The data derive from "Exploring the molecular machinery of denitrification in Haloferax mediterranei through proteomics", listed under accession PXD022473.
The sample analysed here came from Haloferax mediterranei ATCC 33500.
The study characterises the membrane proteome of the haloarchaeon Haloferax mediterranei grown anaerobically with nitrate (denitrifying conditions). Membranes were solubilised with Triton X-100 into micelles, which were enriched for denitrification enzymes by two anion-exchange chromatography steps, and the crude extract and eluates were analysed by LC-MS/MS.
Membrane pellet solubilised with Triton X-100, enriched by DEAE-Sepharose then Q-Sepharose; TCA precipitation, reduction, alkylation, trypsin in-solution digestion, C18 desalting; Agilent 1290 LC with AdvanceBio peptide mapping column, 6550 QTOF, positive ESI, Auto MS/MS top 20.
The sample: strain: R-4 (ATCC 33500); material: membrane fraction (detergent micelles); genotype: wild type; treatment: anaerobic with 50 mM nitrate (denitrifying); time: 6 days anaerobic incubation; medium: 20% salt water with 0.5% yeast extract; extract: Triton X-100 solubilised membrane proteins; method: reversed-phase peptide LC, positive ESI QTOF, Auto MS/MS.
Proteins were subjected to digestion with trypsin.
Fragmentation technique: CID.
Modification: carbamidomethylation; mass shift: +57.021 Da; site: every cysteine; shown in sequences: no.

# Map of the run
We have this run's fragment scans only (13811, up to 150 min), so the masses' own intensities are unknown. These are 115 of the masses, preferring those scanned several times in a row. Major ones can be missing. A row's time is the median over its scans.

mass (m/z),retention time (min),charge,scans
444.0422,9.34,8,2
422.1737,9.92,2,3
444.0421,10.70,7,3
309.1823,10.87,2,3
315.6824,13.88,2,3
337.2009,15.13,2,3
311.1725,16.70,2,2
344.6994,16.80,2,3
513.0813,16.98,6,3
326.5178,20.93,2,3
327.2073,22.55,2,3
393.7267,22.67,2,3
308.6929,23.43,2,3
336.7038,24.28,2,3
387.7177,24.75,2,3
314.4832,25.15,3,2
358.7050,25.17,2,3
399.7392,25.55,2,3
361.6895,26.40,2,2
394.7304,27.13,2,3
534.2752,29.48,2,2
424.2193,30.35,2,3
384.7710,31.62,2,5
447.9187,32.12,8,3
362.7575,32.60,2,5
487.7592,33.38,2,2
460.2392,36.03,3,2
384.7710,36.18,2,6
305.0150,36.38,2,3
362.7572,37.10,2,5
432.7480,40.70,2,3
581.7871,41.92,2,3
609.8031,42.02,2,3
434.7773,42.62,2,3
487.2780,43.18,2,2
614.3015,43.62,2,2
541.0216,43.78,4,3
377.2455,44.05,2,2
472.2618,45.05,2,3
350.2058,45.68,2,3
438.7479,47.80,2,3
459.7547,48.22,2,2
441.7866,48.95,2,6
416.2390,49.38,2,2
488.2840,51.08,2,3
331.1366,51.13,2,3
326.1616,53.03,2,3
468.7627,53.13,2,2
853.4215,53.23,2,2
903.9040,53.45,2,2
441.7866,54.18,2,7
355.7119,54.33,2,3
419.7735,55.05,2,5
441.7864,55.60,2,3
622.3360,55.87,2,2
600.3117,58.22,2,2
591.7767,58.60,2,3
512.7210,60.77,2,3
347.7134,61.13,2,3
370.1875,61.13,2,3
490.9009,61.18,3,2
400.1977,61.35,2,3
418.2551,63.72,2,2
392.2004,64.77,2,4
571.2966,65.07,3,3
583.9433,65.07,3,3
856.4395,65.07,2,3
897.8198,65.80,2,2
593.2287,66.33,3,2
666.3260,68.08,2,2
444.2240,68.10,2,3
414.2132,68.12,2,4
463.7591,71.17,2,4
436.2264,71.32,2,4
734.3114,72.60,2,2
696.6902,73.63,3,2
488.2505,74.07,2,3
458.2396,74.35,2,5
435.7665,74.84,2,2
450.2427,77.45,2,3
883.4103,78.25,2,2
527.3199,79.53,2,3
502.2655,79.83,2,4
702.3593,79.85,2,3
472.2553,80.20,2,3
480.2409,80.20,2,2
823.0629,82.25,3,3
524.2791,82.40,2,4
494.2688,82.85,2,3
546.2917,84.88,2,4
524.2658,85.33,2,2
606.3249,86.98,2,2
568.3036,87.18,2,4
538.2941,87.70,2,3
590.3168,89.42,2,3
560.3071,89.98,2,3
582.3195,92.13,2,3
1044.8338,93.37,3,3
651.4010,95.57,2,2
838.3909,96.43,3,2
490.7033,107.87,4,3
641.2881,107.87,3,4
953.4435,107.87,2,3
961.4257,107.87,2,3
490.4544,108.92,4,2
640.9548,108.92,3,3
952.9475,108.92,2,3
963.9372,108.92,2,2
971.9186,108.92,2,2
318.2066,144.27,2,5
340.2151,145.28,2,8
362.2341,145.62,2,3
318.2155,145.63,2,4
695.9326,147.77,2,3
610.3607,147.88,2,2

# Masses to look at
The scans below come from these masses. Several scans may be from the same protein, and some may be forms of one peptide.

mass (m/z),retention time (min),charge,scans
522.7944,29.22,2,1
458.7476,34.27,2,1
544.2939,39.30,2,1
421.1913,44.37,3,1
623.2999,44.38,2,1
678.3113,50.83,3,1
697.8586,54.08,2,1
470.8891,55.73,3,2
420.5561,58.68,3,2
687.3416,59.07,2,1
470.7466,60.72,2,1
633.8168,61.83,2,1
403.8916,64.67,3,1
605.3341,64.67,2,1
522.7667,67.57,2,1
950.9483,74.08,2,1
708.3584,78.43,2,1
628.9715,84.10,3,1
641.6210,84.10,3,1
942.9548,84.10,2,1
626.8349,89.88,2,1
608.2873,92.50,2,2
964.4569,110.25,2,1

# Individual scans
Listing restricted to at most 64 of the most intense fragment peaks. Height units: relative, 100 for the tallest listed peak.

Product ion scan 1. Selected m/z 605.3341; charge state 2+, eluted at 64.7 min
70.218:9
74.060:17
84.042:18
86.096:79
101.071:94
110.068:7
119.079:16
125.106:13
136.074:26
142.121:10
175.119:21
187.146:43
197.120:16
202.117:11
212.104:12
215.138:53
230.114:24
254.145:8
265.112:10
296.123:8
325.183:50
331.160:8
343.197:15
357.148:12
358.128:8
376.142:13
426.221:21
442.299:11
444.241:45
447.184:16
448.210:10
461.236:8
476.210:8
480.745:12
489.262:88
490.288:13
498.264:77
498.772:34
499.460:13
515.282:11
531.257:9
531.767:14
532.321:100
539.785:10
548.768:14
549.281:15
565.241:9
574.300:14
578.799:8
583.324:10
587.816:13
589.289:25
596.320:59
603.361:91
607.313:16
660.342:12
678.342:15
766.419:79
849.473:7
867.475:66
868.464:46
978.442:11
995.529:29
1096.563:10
Fragment matches:
- y1, 175.119
- y4, 532.321
- y5, 603.361
- y6, 766.419
- y7, 867.475
- y8, 995.529
- y8(2+), 498.264
- y9, 1096.563
- b2, 215.138
- b3, 343.197
- b4, 444.241
- b5, 607.313
- b6, 678.342
- y7-H2O, 849.473
- y8-H2O(2+), 489.262
- y9-H2O(2+), 539.785
- b3-H2O, 325.183
- b5-H2O, 589.289
- b6-H2O, 660.342
- a2, 187.146
- precursor-H2O(2+), 596.320
- internal-TQ-CO, 202.117
- internal-TQ, 230.114
- internal-TQT, 331.160
- T immonium, 74.060
- Q-NH3 immonium, 84.042
- L/I immonium, 86.096
- Q immonium, 101.071
- Y immonium, 136.074
Best hit: LTQTYAPFLR (0.99)
Protein: ABC transporter substrate-binding protein (oppA, I3R270)

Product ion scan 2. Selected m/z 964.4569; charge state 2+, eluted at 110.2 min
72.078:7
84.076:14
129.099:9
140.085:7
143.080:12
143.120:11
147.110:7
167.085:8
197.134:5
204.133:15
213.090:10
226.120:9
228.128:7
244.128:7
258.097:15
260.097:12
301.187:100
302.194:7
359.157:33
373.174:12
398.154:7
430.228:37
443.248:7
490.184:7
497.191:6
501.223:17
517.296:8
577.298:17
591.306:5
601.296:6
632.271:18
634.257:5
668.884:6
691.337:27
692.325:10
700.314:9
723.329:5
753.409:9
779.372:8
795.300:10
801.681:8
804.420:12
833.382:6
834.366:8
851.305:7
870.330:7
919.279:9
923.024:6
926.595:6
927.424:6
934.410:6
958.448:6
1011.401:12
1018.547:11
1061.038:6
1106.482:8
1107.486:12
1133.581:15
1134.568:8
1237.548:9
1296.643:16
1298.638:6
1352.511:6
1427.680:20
Fragment matches:
- y2, 204.133
- y3, 301.187
- y4, 430.228
- y5, 577.298
- y6, 691.337
- y7, 804.420
- y9, 1018.547
- y10, 1133.581
- y11, 1296.643
- y12, 1427.680
- b1, 143.080
- b2, 244.128
- b3, 373.174
- b4, 501.223
- b5, 632.271
- b8, 1011.401
- b2-H2O, 226.120
- b9-H2O, 1106.482
- internal-TEQ, 359.157
- internal-DTLI, 443.248
Best hit: (+43.01)-VTEQMYDTLINFEPGK (0.90)
Protein: ABC transporter substrate-binding protein (oppA, I3R270)

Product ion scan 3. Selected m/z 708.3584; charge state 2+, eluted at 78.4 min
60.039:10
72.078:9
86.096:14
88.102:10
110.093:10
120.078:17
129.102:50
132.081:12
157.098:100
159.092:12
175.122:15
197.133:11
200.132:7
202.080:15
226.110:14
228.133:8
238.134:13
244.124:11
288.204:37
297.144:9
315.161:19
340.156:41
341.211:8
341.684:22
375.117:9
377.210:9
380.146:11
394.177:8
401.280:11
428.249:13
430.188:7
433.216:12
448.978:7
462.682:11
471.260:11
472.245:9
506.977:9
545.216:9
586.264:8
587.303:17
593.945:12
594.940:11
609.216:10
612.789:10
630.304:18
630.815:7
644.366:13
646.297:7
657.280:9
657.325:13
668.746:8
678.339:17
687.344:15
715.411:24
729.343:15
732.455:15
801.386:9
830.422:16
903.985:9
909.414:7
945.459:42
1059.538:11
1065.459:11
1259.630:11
Fragment matches:
- y1, 175.122
- y2, 288.204
- y3, 401.280
- y5, 644.366
- y6, 715.411
- y7, 830.422
- y8, 945.459
- y11, 1259.630
- y11(2+), 630.304
- b1, 157.098
- b2, 244.124
- b4, 471.260
- b3-H2O, 340.156
- a1, 129.102
- internal-SN, 202.080
- internal-NL, 228.133
- L/I immonium, 86.096
Best hit: (+43.01)-LSNLDDANEIIR (0.90)
Protein: ABC transporter substrate-binding protein (oppA, I3R270)

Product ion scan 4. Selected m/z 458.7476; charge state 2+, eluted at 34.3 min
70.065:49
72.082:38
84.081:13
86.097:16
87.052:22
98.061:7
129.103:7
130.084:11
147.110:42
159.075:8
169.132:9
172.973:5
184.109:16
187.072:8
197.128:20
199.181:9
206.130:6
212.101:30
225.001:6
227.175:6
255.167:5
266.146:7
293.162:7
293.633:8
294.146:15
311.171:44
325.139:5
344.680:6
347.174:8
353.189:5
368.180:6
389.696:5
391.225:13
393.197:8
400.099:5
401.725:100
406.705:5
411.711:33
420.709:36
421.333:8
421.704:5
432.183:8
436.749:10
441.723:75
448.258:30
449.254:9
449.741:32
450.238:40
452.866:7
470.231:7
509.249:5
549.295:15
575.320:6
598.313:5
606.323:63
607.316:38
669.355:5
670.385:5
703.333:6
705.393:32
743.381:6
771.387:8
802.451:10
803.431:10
Fragment matches:
- y1, 147.110
- y4, 448.258
- y5, 549.295
- y6, 606.323
- y7, 705.393
- y8, 802.451
- y8(2+), 401.725
- b2, 212.101
- b3, 311.171
- y1-H2O, 129.103
- y1-NH3, 130.084
- y5-H2O(2+), 266.146
- b3-H2O, 293.162
- b3-NH3, 294.146
- a2, 184.109
- precursor-H2O(2+), 449.741
- precursor-NH3(2+), 450.238
- internal-GT, 159.075
- internal-PV-CO, 169.132
- internal-PV, 197.128
- P immonium, 70.065
- V immonium, 72.082
- K-NH3 immonium, 84.081
Best hit: NPVGTGPFK (0.99)
Protein: ABC transporter substrate-binding protein (oppA, I3R270)

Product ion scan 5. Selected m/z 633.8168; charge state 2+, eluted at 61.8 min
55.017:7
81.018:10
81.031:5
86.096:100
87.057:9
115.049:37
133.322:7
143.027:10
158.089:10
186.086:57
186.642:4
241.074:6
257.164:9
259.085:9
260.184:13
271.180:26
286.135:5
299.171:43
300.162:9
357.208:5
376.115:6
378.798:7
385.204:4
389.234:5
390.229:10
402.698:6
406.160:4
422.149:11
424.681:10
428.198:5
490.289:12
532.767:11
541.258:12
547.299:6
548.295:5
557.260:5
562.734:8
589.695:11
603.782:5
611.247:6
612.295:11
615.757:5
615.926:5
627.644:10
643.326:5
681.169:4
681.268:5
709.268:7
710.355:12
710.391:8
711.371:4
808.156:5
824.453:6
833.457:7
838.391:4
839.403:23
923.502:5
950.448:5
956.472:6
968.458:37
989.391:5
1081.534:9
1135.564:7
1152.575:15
Fragment matches:
- y3, 389.234
- y4, 490.289
- y5, 547.299
- y7, 839.403
- y8, 968.458
- y9, 1081.534
- y10, 1152.575
- b1, 115.049
- b2, 186.086
- b3, 299.171
- b5, 557.260
- y8-H2O, 950.448
- y9-NH3(2+), 532.767
- y10-NH3, 1135.564
- a1, 87.057
- a3, 271.180
- L/I immonium, 86.096
Best hit: (+43.01)-AAIEEYGTELK (0.90)
Protein: ABC transporter substrate-binding protein (oppA, I3R270)

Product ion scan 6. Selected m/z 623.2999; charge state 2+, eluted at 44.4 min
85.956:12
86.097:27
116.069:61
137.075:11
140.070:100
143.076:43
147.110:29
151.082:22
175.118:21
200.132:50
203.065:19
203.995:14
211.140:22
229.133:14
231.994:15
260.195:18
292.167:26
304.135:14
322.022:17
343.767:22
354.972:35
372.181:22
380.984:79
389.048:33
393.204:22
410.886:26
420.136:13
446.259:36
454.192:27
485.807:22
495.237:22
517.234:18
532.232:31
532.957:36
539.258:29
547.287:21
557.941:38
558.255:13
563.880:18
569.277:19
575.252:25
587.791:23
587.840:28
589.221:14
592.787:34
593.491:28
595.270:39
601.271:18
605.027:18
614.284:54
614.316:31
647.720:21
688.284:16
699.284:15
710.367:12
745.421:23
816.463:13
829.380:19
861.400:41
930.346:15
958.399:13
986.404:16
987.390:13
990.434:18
Fragment matches:
- y1, 147.110
- y2, 260.195
- y6, 710.367
- y7, 861.400
- y8, 990.434
- b6, 699.284
- b9, 986.404
- L/I immonium, 86.097
Best hit: AAIEEYGTELK + a sodium ion in place of a proton (+21.982 Da) (site open) (0.40) or something else (0.60)
Protein: ABC transporter substrate-binding protein (oppA, I3R270), if the peptide is right

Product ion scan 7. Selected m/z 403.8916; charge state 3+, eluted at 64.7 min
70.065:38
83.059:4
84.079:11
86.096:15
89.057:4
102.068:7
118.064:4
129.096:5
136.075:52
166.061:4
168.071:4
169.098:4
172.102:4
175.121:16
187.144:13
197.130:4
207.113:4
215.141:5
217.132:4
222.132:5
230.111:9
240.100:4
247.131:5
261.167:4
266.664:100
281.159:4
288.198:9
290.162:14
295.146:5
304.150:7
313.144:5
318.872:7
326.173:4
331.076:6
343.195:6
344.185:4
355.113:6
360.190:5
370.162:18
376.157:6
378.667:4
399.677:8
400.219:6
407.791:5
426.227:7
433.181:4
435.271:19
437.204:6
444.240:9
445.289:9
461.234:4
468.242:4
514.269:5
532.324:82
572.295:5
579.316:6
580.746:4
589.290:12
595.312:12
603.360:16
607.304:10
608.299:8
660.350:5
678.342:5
The same neutral mass as scan 1, at another charge and at about the same time. The peaks in common include scan 1's b2, b3, b4, b5, b6, y1, y4 and y5.
Fragment matches:
- y1, 175.121
- y2, 288.198
- y3, 435.271
- y4, 532.324
- y4(2+), 266.664
- y5, 603.360
- b2, 215.141
- b3, 343.195
- b4, 444.240
- b5, 607.304
- b6, 678.342
- b2-H2O, 197.130
- b3-NH3, 326.173
- b4-H2O, 426.227
- b5-H2O, 589.290
- a2, 187.144
- internal-TQ, 230.111
- P immonium, 70.065
- L/I immonium, 86.096
- Y immonium, 136.075
Best hit: LTQTYAPFLR (0.99)
Protein: ABC transporter substrate-binding protein (oppA, I3R270)

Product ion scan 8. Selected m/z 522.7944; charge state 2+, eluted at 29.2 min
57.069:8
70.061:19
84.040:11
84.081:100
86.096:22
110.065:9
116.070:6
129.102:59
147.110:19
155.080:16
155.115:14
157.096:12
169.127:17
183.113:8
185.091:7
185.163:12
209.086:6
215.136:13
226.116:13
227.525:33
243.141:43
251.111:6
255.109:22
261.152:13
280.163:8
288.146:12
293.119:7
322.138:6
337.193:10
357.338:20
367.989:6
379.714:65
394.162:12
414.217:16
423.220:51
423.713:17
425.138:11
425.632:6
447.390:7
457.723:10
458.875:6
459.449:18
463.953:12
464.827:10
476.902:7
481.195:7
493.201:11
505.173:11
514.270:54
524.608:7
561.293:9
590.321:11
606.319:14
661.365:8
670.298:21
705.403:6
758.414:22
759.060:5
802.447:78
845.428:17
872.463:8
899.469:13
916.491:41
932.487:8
Relative to scan 4, this peptide measures about 128.09 Da heavier. Shared peaks include that scan's y1, y6, y7 and y8.
Fragment matches:
- y1, 147.110
- y6, 606.319
- y7, 705.403
- y8, 802.447
- y9, 916.491
- b2, 243.141
- y1-H2O, 129.102
- y9-NH3, 899.469
- b2-NH3, 226.116
- K-NH3 immonium, 84.081
Best hit: KNPVGTGPFK (0.99)
Protein: ABC transporter substrate-binding protein (oppA, I3R270)

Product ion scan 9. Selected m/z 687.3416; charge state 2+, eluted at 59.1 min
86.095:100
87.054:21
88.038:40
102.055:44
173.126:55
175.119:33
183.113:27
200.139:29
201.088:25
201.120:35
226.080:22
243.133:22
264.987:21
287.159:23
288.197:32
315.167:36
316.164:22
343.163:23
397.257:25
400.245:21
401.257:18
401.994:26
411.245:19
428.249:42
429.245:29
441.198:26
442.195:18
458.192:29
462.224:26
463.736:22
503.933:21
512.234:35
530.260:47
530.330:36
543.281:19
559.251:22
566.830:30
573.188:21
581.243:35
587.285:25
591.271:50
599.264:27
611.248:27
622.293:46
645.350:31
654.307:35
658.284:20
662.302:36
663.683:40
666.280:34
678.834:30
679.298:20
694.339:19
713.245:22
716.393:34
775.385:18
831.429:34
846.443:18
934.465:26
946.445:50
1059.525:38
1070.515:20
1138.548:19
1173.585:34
Fragment matches:
- y1, 175.119
- y2, 288.197
- y4, 530.330
- y5, 645.350
- y6, 716.393
- y7, 831.429
- y8, 946.445
- y9, 1059.525
- y9(2+), 530.260
- y10, 1173.585
- y10(2+), 587.285
- b2, 201.120
- b3, 315.167
- b4, 428.249
- b5, 543.281
- y11-NH3(2+), 622.293
- b2-H2O, 183.113
- a2, 173.126
- precursor-NH3(2+), 678.834
- internal-EI, 243.133
- internal-NLD, 343.163
- L/I immonium, 86.095
- N immonium, 87.054
- D immonium, 88.038
- E immonium, 102.055
Best hit: LSNLDDAN(+0.98)EIIR (0.90)
Protein: ABC transporter substrate-binding protein (oppA, I3R270)

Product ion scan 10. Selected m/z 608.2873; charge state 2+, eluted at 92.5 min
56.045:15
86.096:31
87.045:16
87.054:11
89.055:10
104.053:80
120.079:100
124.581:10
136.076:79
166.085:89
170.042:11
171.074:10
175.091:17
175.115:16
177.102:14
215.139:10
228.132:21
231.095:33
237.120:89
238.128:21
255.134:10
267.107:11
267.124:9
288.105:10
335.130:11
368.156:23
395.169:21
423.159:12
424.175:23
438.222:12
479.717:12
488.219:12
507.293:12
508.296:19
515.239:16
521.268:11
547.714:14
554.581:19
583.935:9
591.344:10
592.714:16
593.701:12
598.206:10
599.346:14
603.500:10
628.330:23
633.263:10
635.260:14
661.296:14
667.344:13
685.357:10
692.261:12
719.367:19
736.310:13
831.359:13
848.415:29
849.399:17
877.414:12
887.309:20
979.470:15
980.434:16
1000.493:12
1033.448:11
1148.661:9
Fragment matches:
- y1, 166.085
- y2, 237.120
- b2, 231.095
- b5, 515.239
- b6, 628.330
- b7, 685.357
- b8, 848.415
- b9, 979.470
- b7-H2O, 667.344
- b10-NH3, 1033.448
- internal-IN, 228.132
- L/I immonium, 86.096
- N immonium, 87.054
- M immonium, 104.053
- F immonium, 120.079
- Y immonium, 136.076
Best hit: TEGINIGYMAF (0.99)
Protein: ABC transporter substrate-binding protein (oppA, I3R270)

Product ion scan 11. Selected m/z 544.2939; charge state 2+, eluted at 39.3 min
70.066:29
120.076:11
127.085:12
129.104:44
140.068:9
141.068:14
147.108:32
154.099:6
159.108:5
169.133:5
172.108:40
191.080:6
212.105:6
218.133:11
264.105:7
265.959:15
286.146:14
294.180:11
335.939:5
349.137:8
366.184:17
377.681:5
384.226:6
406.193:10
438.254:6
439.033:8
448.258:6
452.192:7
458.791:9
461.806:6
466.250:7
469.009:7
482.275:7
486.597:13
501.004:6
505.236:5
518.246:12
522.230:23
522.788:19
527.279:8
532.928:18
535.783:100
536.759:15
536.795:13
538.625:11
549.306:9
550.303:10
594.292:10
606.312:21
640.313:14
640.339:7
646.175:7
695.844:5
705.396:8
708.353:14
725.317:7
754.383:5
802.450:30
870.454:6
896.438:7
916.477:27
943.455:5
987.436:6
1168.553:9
Compared with scan 8, this peptide measures about 43.00 Da heavier. Recurring here: scan 8's y7, y8 and y9. Shifted by that mass: that scan's b2 to 286.146.
Fragment matches:
- y2, 294.180
- y4, 448.258
- y5, 549.306
- y7, 705.396
- y8, 802.450
- y9, 916.477
- b1, 172.108
- b2, 286.146
- b4, 482.275
- b6, 640.339
- y1-H2O, 129.104
- b3-NH3, 366.184
- precursor-NH3(2+), 535.783
- P immonium, 70.066
Best hit: (+43.01)-KNPVGTGPFK (0.75) or K(+43.01)NPVGTGPFK (0.15)
The fragments leave the site open.
Protein: ABC transporter substrate-binding protein (oppA, I3R270)

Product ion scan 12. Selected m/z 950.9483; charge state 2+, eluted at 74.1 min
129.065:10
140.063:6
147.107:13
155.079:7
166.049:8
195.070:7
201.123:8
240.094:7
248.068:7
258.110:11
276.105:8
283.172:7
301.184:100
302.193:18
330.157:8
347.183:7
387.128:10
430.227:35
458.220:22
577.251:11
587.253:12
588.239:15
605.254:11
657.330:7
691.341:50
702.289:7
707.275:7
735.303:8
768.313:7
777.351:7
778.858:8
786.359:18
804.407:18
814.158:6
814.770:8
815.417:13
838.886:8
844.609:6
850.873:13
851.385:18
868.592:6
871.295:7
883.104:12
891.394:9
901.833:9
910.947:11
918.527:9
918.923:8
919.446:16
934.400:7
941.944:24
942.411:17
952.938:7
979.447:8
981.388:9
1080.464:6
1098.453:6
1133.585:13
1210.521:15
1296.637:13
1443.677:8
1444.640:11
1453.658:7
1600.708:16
Against scan 2, this peptide measures about 27.02 Da lighter. The peaks in common include scan 2's y3, y4, y6, y7, y10 and y11. Moved by the same mass: that scan's b5 to 605.254.
Fragment matches:
- y3, 301.184
- y4, 430.227
- y6, 691.341
- y7, 804.407
- y10, 1133.585
- y11, 1296.637
- y12, 1443.677
- y13(2+), 786.359
- y14(2+), 850.873
- b2, 201.123
- b3, 330.157
- b4, 458.220
- b5, 605.254
- b6, 768.313
- b13, 1600.708
- y3-H2O, 283.172
- y13-H2O(2+), 777.351
- b5-H2O, 587.253
- b5-NH3, 588.239
- b9-NH3, 1080.464
- b12-H2O, 1453.658
- precursor-H2O(2+), 941.944
- internal-PG, 155.079
Best hit: VTEQM(+15.99)YDTLINFEPGK (0.99)
Protein: ABC transporter substrate-binding protein (oppA, I3R270)

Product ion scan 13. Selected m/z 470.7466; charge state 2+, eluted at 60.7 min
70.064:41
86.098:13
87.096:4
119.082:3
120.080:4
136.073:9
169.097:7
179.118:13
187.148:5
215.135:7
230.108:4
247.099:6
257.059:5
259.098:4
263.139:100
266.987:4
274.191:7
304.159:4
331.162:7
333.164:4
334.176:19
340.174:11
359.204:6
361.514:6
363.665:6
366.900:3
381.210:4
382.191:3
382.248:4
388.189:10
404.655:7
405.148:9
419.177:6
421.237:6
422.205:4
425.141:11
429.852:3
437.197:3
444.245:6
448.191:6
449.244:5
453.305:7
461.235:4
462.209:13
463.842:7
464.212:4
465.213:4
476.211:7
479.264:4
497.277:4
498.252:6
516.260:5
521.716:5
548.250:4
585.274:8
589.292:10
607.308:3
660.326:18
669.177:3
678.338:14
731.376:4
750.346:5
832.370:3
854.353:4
Compared with scan 7, this peptide measures about 269.17 Da lighter. The peaks in common include scan 7's b4, b5 and b6. Shifted by that mass: that scan's y5 to 334.176 (y3 here).
Fragment matches:
- y2, 263.139
- y3, 334.176
- b4, 444.245
- b5, 607.308
- b6, 678.338
- b5-H2O, 589.292
- internal-AP, 169.097
- internal-TQT, 331.162
- internal-QTYA, 464.212
- P immonium, 70.064
- L/I immonium, 86.098
- F immonium, 120.080
Best hit: LTQTYAPF (0.90)
Protein: ABC transporter substrate-binding protein (oppA, I3R270)

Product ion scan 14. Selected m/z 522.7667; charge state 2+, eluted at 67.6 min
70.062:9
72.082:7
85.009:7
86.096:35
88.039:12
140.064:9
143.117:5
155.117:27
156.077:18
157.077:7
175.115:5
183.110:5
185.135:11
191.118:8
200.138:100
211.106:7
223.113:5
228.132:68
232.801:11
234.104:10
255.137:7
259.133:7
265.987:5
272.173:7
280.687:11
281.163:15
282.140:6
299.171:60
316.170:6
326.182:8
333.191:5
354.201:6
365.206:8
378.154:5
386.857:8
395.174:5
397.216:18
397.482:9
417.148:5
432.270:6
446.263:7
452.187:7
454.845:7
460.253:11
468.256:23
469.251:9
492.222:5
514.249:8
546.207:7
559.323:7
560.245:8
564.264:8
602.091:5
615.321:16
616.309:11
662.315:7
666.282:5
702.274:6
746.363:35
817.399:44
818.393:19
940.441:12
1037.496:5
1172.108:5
Fragment matches:
- y1, 156.077
- y3, 326.182
- y4, 397.216
- y5, 468.256
- y6, 615.321
- y7, 746.363
- y8, 817.399
- b2, 228.132
- b3, 299.171
- b2-NH3, 211.106
- b3-H2O, 281.163
- b3-NH3, 282.140
- b5-NH3, 560.245
- a2, 200.138
- precursor-NH3(2+), 514.249
- internal-LAM, 316.170
- V immonium, 72.082
- L/I immonium, 86.096
Best hit: NLAMFAAAVH (0.99)
Protein: ABC transporter substrate-binding protein (oppA, I3R270)

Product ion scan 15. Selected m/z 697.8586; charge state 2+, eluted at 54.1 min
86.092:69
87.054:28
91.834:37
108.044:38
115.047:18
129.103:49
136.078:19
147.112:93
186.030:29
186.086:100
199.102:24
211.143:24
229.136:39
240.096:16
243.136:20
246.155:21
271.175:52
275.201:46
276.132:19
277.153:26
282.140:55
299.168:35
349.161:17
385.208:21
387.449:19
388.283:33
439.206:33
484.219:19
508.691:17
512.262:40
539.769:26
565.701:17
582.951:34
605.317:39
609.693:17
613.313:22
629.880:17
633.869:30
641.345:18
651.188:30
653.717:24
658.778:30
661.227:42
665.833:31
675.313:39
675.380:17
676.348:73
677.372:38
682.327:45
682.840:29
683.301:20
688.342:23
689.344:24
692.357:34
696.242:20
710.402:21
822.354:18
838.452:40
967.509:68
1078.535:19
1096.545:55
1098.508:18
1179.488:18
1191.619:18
Fragment matches:
- y1, 147.112
- y2, 275.201
- y3, 388.283
- y7, 838.452
- y8, 967.509
- y9, 1096.545
- y10(2+), 605.317
- b1, 115.047
- b2, 186.086
- b3, 299.168
- y9-H2O, 1078.535
- y9-H2O(2+), 539.769
- y10-H2O, 1191.619
- a1, 87.054
- a3, 271.175
- precursor-NH3(2+), 689.344
- Y immonium, 136.078
Best hit: (+43.01)-AAIEEYGTELKK (0.35) or something else (0.65)
Protein: ABC transporter substrate-binding protein (oppA, I3R270), if the peptide is right

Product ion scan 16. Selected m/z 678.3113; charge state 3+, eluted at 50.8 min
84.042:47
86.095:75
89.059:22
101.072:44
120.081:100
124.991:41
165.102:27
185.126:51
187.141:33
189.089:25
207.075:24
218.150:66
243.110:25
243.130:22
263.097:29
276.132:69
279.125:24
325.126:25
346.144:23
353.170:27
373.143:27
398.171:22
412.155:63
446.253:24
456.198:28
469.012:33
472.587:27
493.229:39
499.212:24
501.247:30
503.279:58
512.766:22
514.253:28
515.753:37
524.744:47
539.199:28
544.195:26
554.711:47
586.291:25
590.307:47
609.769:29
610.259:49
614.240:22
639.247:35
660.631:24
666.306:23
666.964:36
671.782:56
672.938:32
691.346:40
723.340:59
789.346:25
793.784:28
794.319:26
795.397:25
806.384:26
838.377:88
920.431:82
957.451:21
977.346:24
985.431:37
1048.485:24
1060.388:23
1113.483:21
Fragment matches:
- y2, 218.150
- y4, 446.253
- y5, 503.279
- y6, 590.307
- y7, 691.346
- y8, 806.384
- y9, 920.431
- y10, 1048.485
- y10(2+), 524.744
- b3, 325.126
- b4, 412.155
- b6, 610.259
- b7, 723.340
- b8, 838.377
- b9, 985.431
- b9(2+), 493.229
- b10, 1113.483
- b12(2+), 671.782
- b15(2+), 794.319
- y8-NH3, 789.346
- y10-H2O(2+), 515.753
- b7-H2O(2+), 353.170
- internal-FQ, 276.132
- L/I immonium, 86.095
- Q immonium, 101.072
- F immonium, 120.081
Best hit: (+43.01)-GSHSPTLDFQNDTSGEVAK (0.70) or something else (0.30)
Protein: ABC transporter substrate-binding protein (oppA, I3R270), if the peptide is right

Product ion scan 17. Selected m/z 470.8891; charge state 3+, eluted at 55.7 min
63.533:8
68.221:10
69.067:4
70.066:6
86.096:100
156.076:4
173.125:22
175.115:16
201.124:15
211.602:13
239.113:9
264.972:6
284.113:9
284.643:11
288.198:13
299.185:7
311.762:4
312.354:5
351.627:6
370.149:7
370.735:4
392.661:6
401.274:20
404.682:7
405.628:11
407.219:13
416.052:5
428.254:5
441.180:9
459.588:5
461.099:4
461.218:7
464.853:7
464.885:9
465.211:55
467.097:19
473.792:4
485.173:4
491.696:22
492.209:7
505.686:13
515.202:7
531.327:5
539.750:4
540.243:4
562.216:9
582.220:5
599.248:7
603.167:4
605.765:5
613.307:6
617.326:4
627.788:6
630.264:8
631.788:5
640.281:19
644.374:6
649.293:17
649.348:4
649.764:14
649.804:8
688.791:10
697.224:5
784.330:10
Fragment matches: nothing assigned
Best hit: none found

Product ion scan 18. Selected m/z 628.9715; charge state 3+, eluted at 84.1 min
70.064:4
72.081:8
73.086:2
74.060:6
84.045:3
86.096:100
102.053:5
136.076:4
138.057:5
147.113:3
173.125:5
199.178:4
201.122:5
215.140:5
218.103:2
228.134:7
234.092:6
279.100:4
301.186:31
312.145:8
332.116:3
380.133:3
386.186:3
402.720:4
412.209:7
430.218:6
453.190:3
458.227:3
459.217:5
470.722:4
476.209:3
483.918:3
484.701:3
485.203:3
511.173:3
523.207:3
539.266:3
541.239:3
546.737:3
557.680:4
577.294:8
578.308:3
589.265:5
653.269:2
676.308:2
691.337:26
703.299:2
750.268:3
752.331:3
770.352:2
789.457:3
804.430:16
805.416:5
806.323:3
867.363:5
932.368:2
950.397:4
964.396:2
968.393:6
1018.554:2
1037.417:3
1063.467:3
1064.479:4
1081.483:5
Relative to scan 12, the neutral mass is about 15.99 Da lighter. Shared peaks include that scan's b2, b4, y3 and y6. Shifted by that mass: scan 12's b5 to 589.265, b6 to 752.331.
Fragment matches:
- y1, 147.113
- y1(2+), 74.060
- y3, 301.186
- y5, 577.294
- y6, 691.337
- y7, 804.430
- y7(2+), 402.720
- y9, 1018.554
- b2, 201.122
- b4, 458.227
- b5, 589.265
- b6, 752.331
- b7, 867.363
- b8, 968.393
- b9, 1081.483
- b8-H2O, 950.397
- b9-H2O, 1063.467
- b9-NH3, 1064.479
- internal-TL, 215.140
- internal-IN, 228.134
- internal-YD, 279.100
- P immonium, 70.064
- V immonium, 72.081
- E-H2O immonium, 84.045
- L/I immonium, 86.096
- Y immonium, 136.076
Best hit: VTEQMYDTLINFEPGK (0.99)
Protein: ABC transporter substrate-binding protein (oppA, I3R270)

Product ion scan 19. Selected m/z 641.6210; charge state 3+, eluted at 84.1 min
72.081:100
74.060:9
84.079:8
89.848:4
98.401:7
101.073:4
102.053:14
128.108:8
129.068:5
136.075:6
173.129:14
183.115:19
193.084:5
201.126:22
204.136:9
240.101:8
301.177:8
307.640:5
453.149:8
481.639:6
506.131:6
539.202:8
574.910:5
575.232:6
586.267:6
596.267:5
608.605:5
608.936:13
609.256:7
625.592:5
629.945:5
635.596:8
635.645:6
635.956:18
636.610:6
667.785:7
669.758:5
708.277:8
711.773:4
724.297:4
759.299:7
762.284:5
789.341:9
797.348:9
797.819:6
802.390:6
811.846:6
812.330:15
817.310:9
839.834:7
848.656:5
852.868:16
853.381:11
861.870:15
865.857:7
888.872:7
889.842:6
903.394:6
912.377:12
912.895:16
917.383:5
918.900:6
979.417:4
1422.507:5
Fragment matches: nothing assigned
Best hit: unidentified

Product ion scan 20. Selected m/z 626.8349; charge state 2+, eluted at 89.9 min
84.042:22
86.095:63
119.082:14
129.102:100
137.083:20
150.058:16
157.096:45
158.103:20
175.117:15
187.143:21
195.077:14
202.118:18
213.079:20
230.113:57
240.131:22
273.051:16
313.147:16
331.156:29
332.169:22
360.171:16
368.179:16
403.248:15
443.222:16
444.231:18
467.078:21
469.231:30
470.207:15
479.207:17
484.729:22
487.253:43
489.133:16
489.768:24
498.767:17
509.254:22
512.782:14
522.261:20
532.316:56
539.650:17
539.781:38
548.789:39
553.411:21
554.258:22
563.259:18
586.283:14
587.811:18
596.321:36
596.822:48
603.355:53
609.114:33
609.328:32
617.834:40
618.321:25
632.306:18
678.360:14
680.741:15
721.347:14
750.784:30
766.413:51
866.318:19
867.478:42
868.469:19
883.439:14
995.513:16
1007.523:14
Against scan 1, the neutral mass is about 43.00 Da heavier. Shared peaks include scan 1's y1, y4, y5, y6, y7 and y8. Shifted by that mass: scan 1's b4 to 487.253, b6 to 721.347.
Fragment matches:
- y1, 175.117
- y4, 532.316
- y5, 603.355
- y6, 766.413
- y7, 867.478
- y8, 995.513
- y9(2+), 548.789
- b1, 157.096
- b4, 487.253
- b6, 721.347
- y9-H2O(2+), 539.781
- b2-H2O, 240.131
- b4-H2O, 469.231
- b5-H2O, 632.306
- a1, 129.102
- precursor-H2O(2+), 617.834
- precursor-NH3(2+), 618.321
- internal-TQ-CO, 202.118
- internal-TQ, 230.113
- internal-TQT-H2O, 313.147
- internal-TQT, 331.156
- L/I immonium, 86.095
Best hit: (+43.01)-LTQTYAPFLR (0.90)
Protein: ABC transporter substrate-binding protein (oppA, I3R270)

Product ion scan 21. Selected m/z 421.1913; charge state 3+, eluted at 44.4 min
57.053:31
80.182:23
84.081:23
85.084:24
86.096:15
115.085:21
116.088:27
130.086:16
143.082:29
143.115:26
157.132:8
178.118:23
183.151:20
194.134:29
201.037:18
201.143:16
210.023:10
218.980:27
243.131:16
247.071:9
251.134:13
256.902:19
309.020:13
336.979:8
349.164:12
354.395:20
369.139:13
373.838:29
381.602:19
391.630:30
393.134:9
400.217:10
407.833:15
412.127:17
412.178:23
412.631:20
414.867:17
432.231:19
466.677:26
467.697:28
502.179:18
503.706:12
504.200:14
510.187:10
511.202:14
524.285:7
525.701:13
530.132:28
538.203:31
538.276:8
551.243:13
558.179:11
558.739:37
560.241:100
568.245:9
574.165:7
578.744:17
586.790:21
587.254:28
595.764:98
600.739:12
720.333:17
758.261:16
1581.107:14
Fragment matches: nothing assigned
Best hit: unidentified

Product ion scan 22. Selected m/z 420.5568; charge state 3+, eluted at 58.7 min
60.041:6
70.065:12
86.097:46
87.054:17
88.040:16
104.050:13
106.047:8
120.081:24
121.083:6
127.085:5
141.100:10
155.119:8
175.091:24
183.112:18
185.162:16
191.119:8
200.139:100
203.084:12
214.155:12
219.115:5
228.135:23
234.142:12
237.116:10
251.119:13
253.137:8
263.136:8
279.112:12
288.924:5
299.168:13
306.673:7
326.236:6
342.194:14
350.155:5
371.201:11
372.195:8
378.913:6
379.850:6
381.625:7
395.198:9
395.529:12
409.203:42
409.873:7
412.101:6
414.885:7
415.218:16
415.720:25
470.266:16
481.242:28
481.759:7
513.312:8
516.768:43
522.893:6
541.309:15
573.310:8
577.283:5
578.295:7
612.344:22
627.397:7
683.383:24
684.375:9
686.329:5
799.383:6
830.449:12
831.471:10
Against scan 14, this peptide measures about 215.13 Da heavier. Shared peaks include that scan's b2 and b3. Moved by the same mass: scan 14's y1 to 371.201 (y3 here), y3 to 541.309 (y5 here), y4 to 612.344 (y6 here), y5 to 683.383 (y7 here), y6 to 830.449 (y8 here).
Fragment matches:
- y2, 234.142
- y3, 371.201
- y4, 470.266
- y5, 541.309
- y6, 612.344
- y6(2+), 306.673
- y7, 683.383
- y7(2+), 342.194
- y8, 830.449
- y9(2+), 481.242
- y10(2+), 516.768
- y11(2+), 573.310
- b2, 228.135
- b3, 299.168
- b5, 577.283
- a1, 87.054
- a2, 200.139
- precursor-NH3(3+), 414.885
- internal-AM-CO, 175.091
- internal-AM, 203.084
- internal-AMF, 350.155
- L/I immonium, 86.097
- M immonium, 104.050
- F immonium, 120.081
- F immonium M+1, 121.083
Best hit: NLAMFAAAVHSK (0.99)
Protein: ABC transporter substrate-binding protein (oppA, I3R270)

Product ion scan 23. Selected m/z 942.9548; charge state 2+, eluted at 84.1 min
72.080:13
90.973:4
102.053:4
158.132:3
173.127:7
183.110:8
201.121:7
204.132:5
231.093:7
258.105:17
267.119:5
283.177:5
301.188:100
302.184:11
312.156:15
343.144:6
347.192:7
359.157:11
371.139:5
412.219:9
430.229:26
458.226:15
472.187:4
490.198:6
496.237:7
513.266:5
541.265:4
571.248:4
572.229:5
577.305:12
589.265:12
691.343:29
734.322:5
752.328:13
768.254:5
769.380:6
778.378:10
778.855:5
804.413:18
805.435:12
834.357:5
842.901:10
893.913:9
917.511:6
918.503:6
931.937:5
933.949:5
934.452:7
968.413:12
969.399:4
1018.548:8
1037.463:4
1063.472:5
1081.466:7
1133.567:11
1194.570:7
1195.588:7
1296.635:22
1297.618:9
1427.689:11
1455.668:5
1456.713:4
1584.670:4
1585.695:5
The same neutral mass as scan 18, in a different charge state and at about the same time. Shared peaks include scan 18's b6, b8, b9, y3, y5, y6, y7 and y9.
Fragment matches:
- y2, 204.132
- y3, 301.188
- y4, 430.229
- y5, 577.305
- y6, 691.343
- y7, 804.413
- y8, 917.511
- y9, 1018.548
- y10, 1133.567
- y11, 1296.635
- y12, 1427.689
- y13(2+), 778.378
- y14(2+), 842.901
- b2, 201.121
- b4, 458.226
- b5, 589.265
- b6, 752.328
- b8, 968.413
- b9, 1081.466
- b10, 1194.570
- b12, 1455.668
- y3-H2O, 283.177
- y4-H2O, 412.219
- y13-H2O(2+), 769.380
- b2-H2O, 183.110
- b3-H2O, 312.156
- b5-H2O, 571.248
- b5-NH3, 572.229
- b6-H2O, 734.322
- b9-H2O, 1063.472
- a2, 173.127
- precursor-H2O(2+), 933.949
- precursor-NH3(2+), 934.452
- internal-TEQ, 359.157
- internal-TEQM, 490.198
- V immonium, 72.080
Best hit: VTEQMYDTLINFEPGK (0.99)
Protein: ABC transporter substrate-binding protein (oppA, I3R270)

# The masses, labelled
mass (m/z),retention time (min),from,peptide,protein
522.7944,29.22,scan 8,KNPVGTGPFK,oppA
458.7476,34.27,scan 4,NPVGTGPFK,oppA
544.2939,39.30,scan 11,(+43.01)-KNPVGTGPFK (site uncertain),oppA
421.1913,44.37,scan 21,no label,-
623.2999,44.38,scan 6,"AAIEEYGTELK, carrying a sodium ion in place of a proton (+21.982 Da) at an undetermined site (only a guess)","oppA, if the peptide is right"
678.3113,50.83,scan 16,(+43.01)-GSHSPTLDFQNDTSGEVAK (uncertain),"oppA, if the peptide is right"
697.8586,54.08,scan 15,(+43.01)-AAIEEYGTELKK (only a guess),"oppA, if the peptide is right"
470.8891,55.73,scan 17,no label,-
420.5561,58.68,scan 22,NLAMFAAAVHSK,oppA
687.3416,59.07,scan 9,LSNLDDAN(+0.98)EIIR,oppA
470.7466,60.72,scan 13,LTQTYAPF,oppA
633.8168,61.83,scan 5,(+43.01)-AAIEEYGTELK,oppA
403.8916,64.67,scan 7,LTQTYAPFLR,oppA
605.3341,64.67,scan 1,LTQTYAPFLR,oppA
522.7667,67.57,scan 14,NLAMFAAAVH,oppA
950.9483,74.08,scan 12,VTEQM(+15.99)YDTLINFEPGK,oppA
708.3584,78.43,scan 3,(+43.01)-LSNLDDANEIIR,oppA
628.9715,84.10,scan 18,VTEQMYDTLINFEPGK,oppA
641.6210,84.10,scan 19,no label,-
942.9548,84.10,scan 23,VTEQMYDTLINFEPGK,oppA
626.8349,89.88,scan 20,(+43.01)-LTQTYAPFLR,oppA
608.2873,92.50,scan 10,TEGINIGYMAF,oppA
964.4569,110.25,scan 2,(+43.01)-VTEQMYDTLINFEPGK,oppA

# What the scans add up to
- Scans 1, 2, 3, 4, 5, 7, 8, 9, 10, 11, 12, 13, 14, 18, 20, 22 and 23: 10 peptides of ABC transporter substrate-binding protein (oppA, I3R270). These scans cover residues 88-103, 190-244 and 306-316 of its 572 residues. Scans 6, 15 and 16 may belong here too.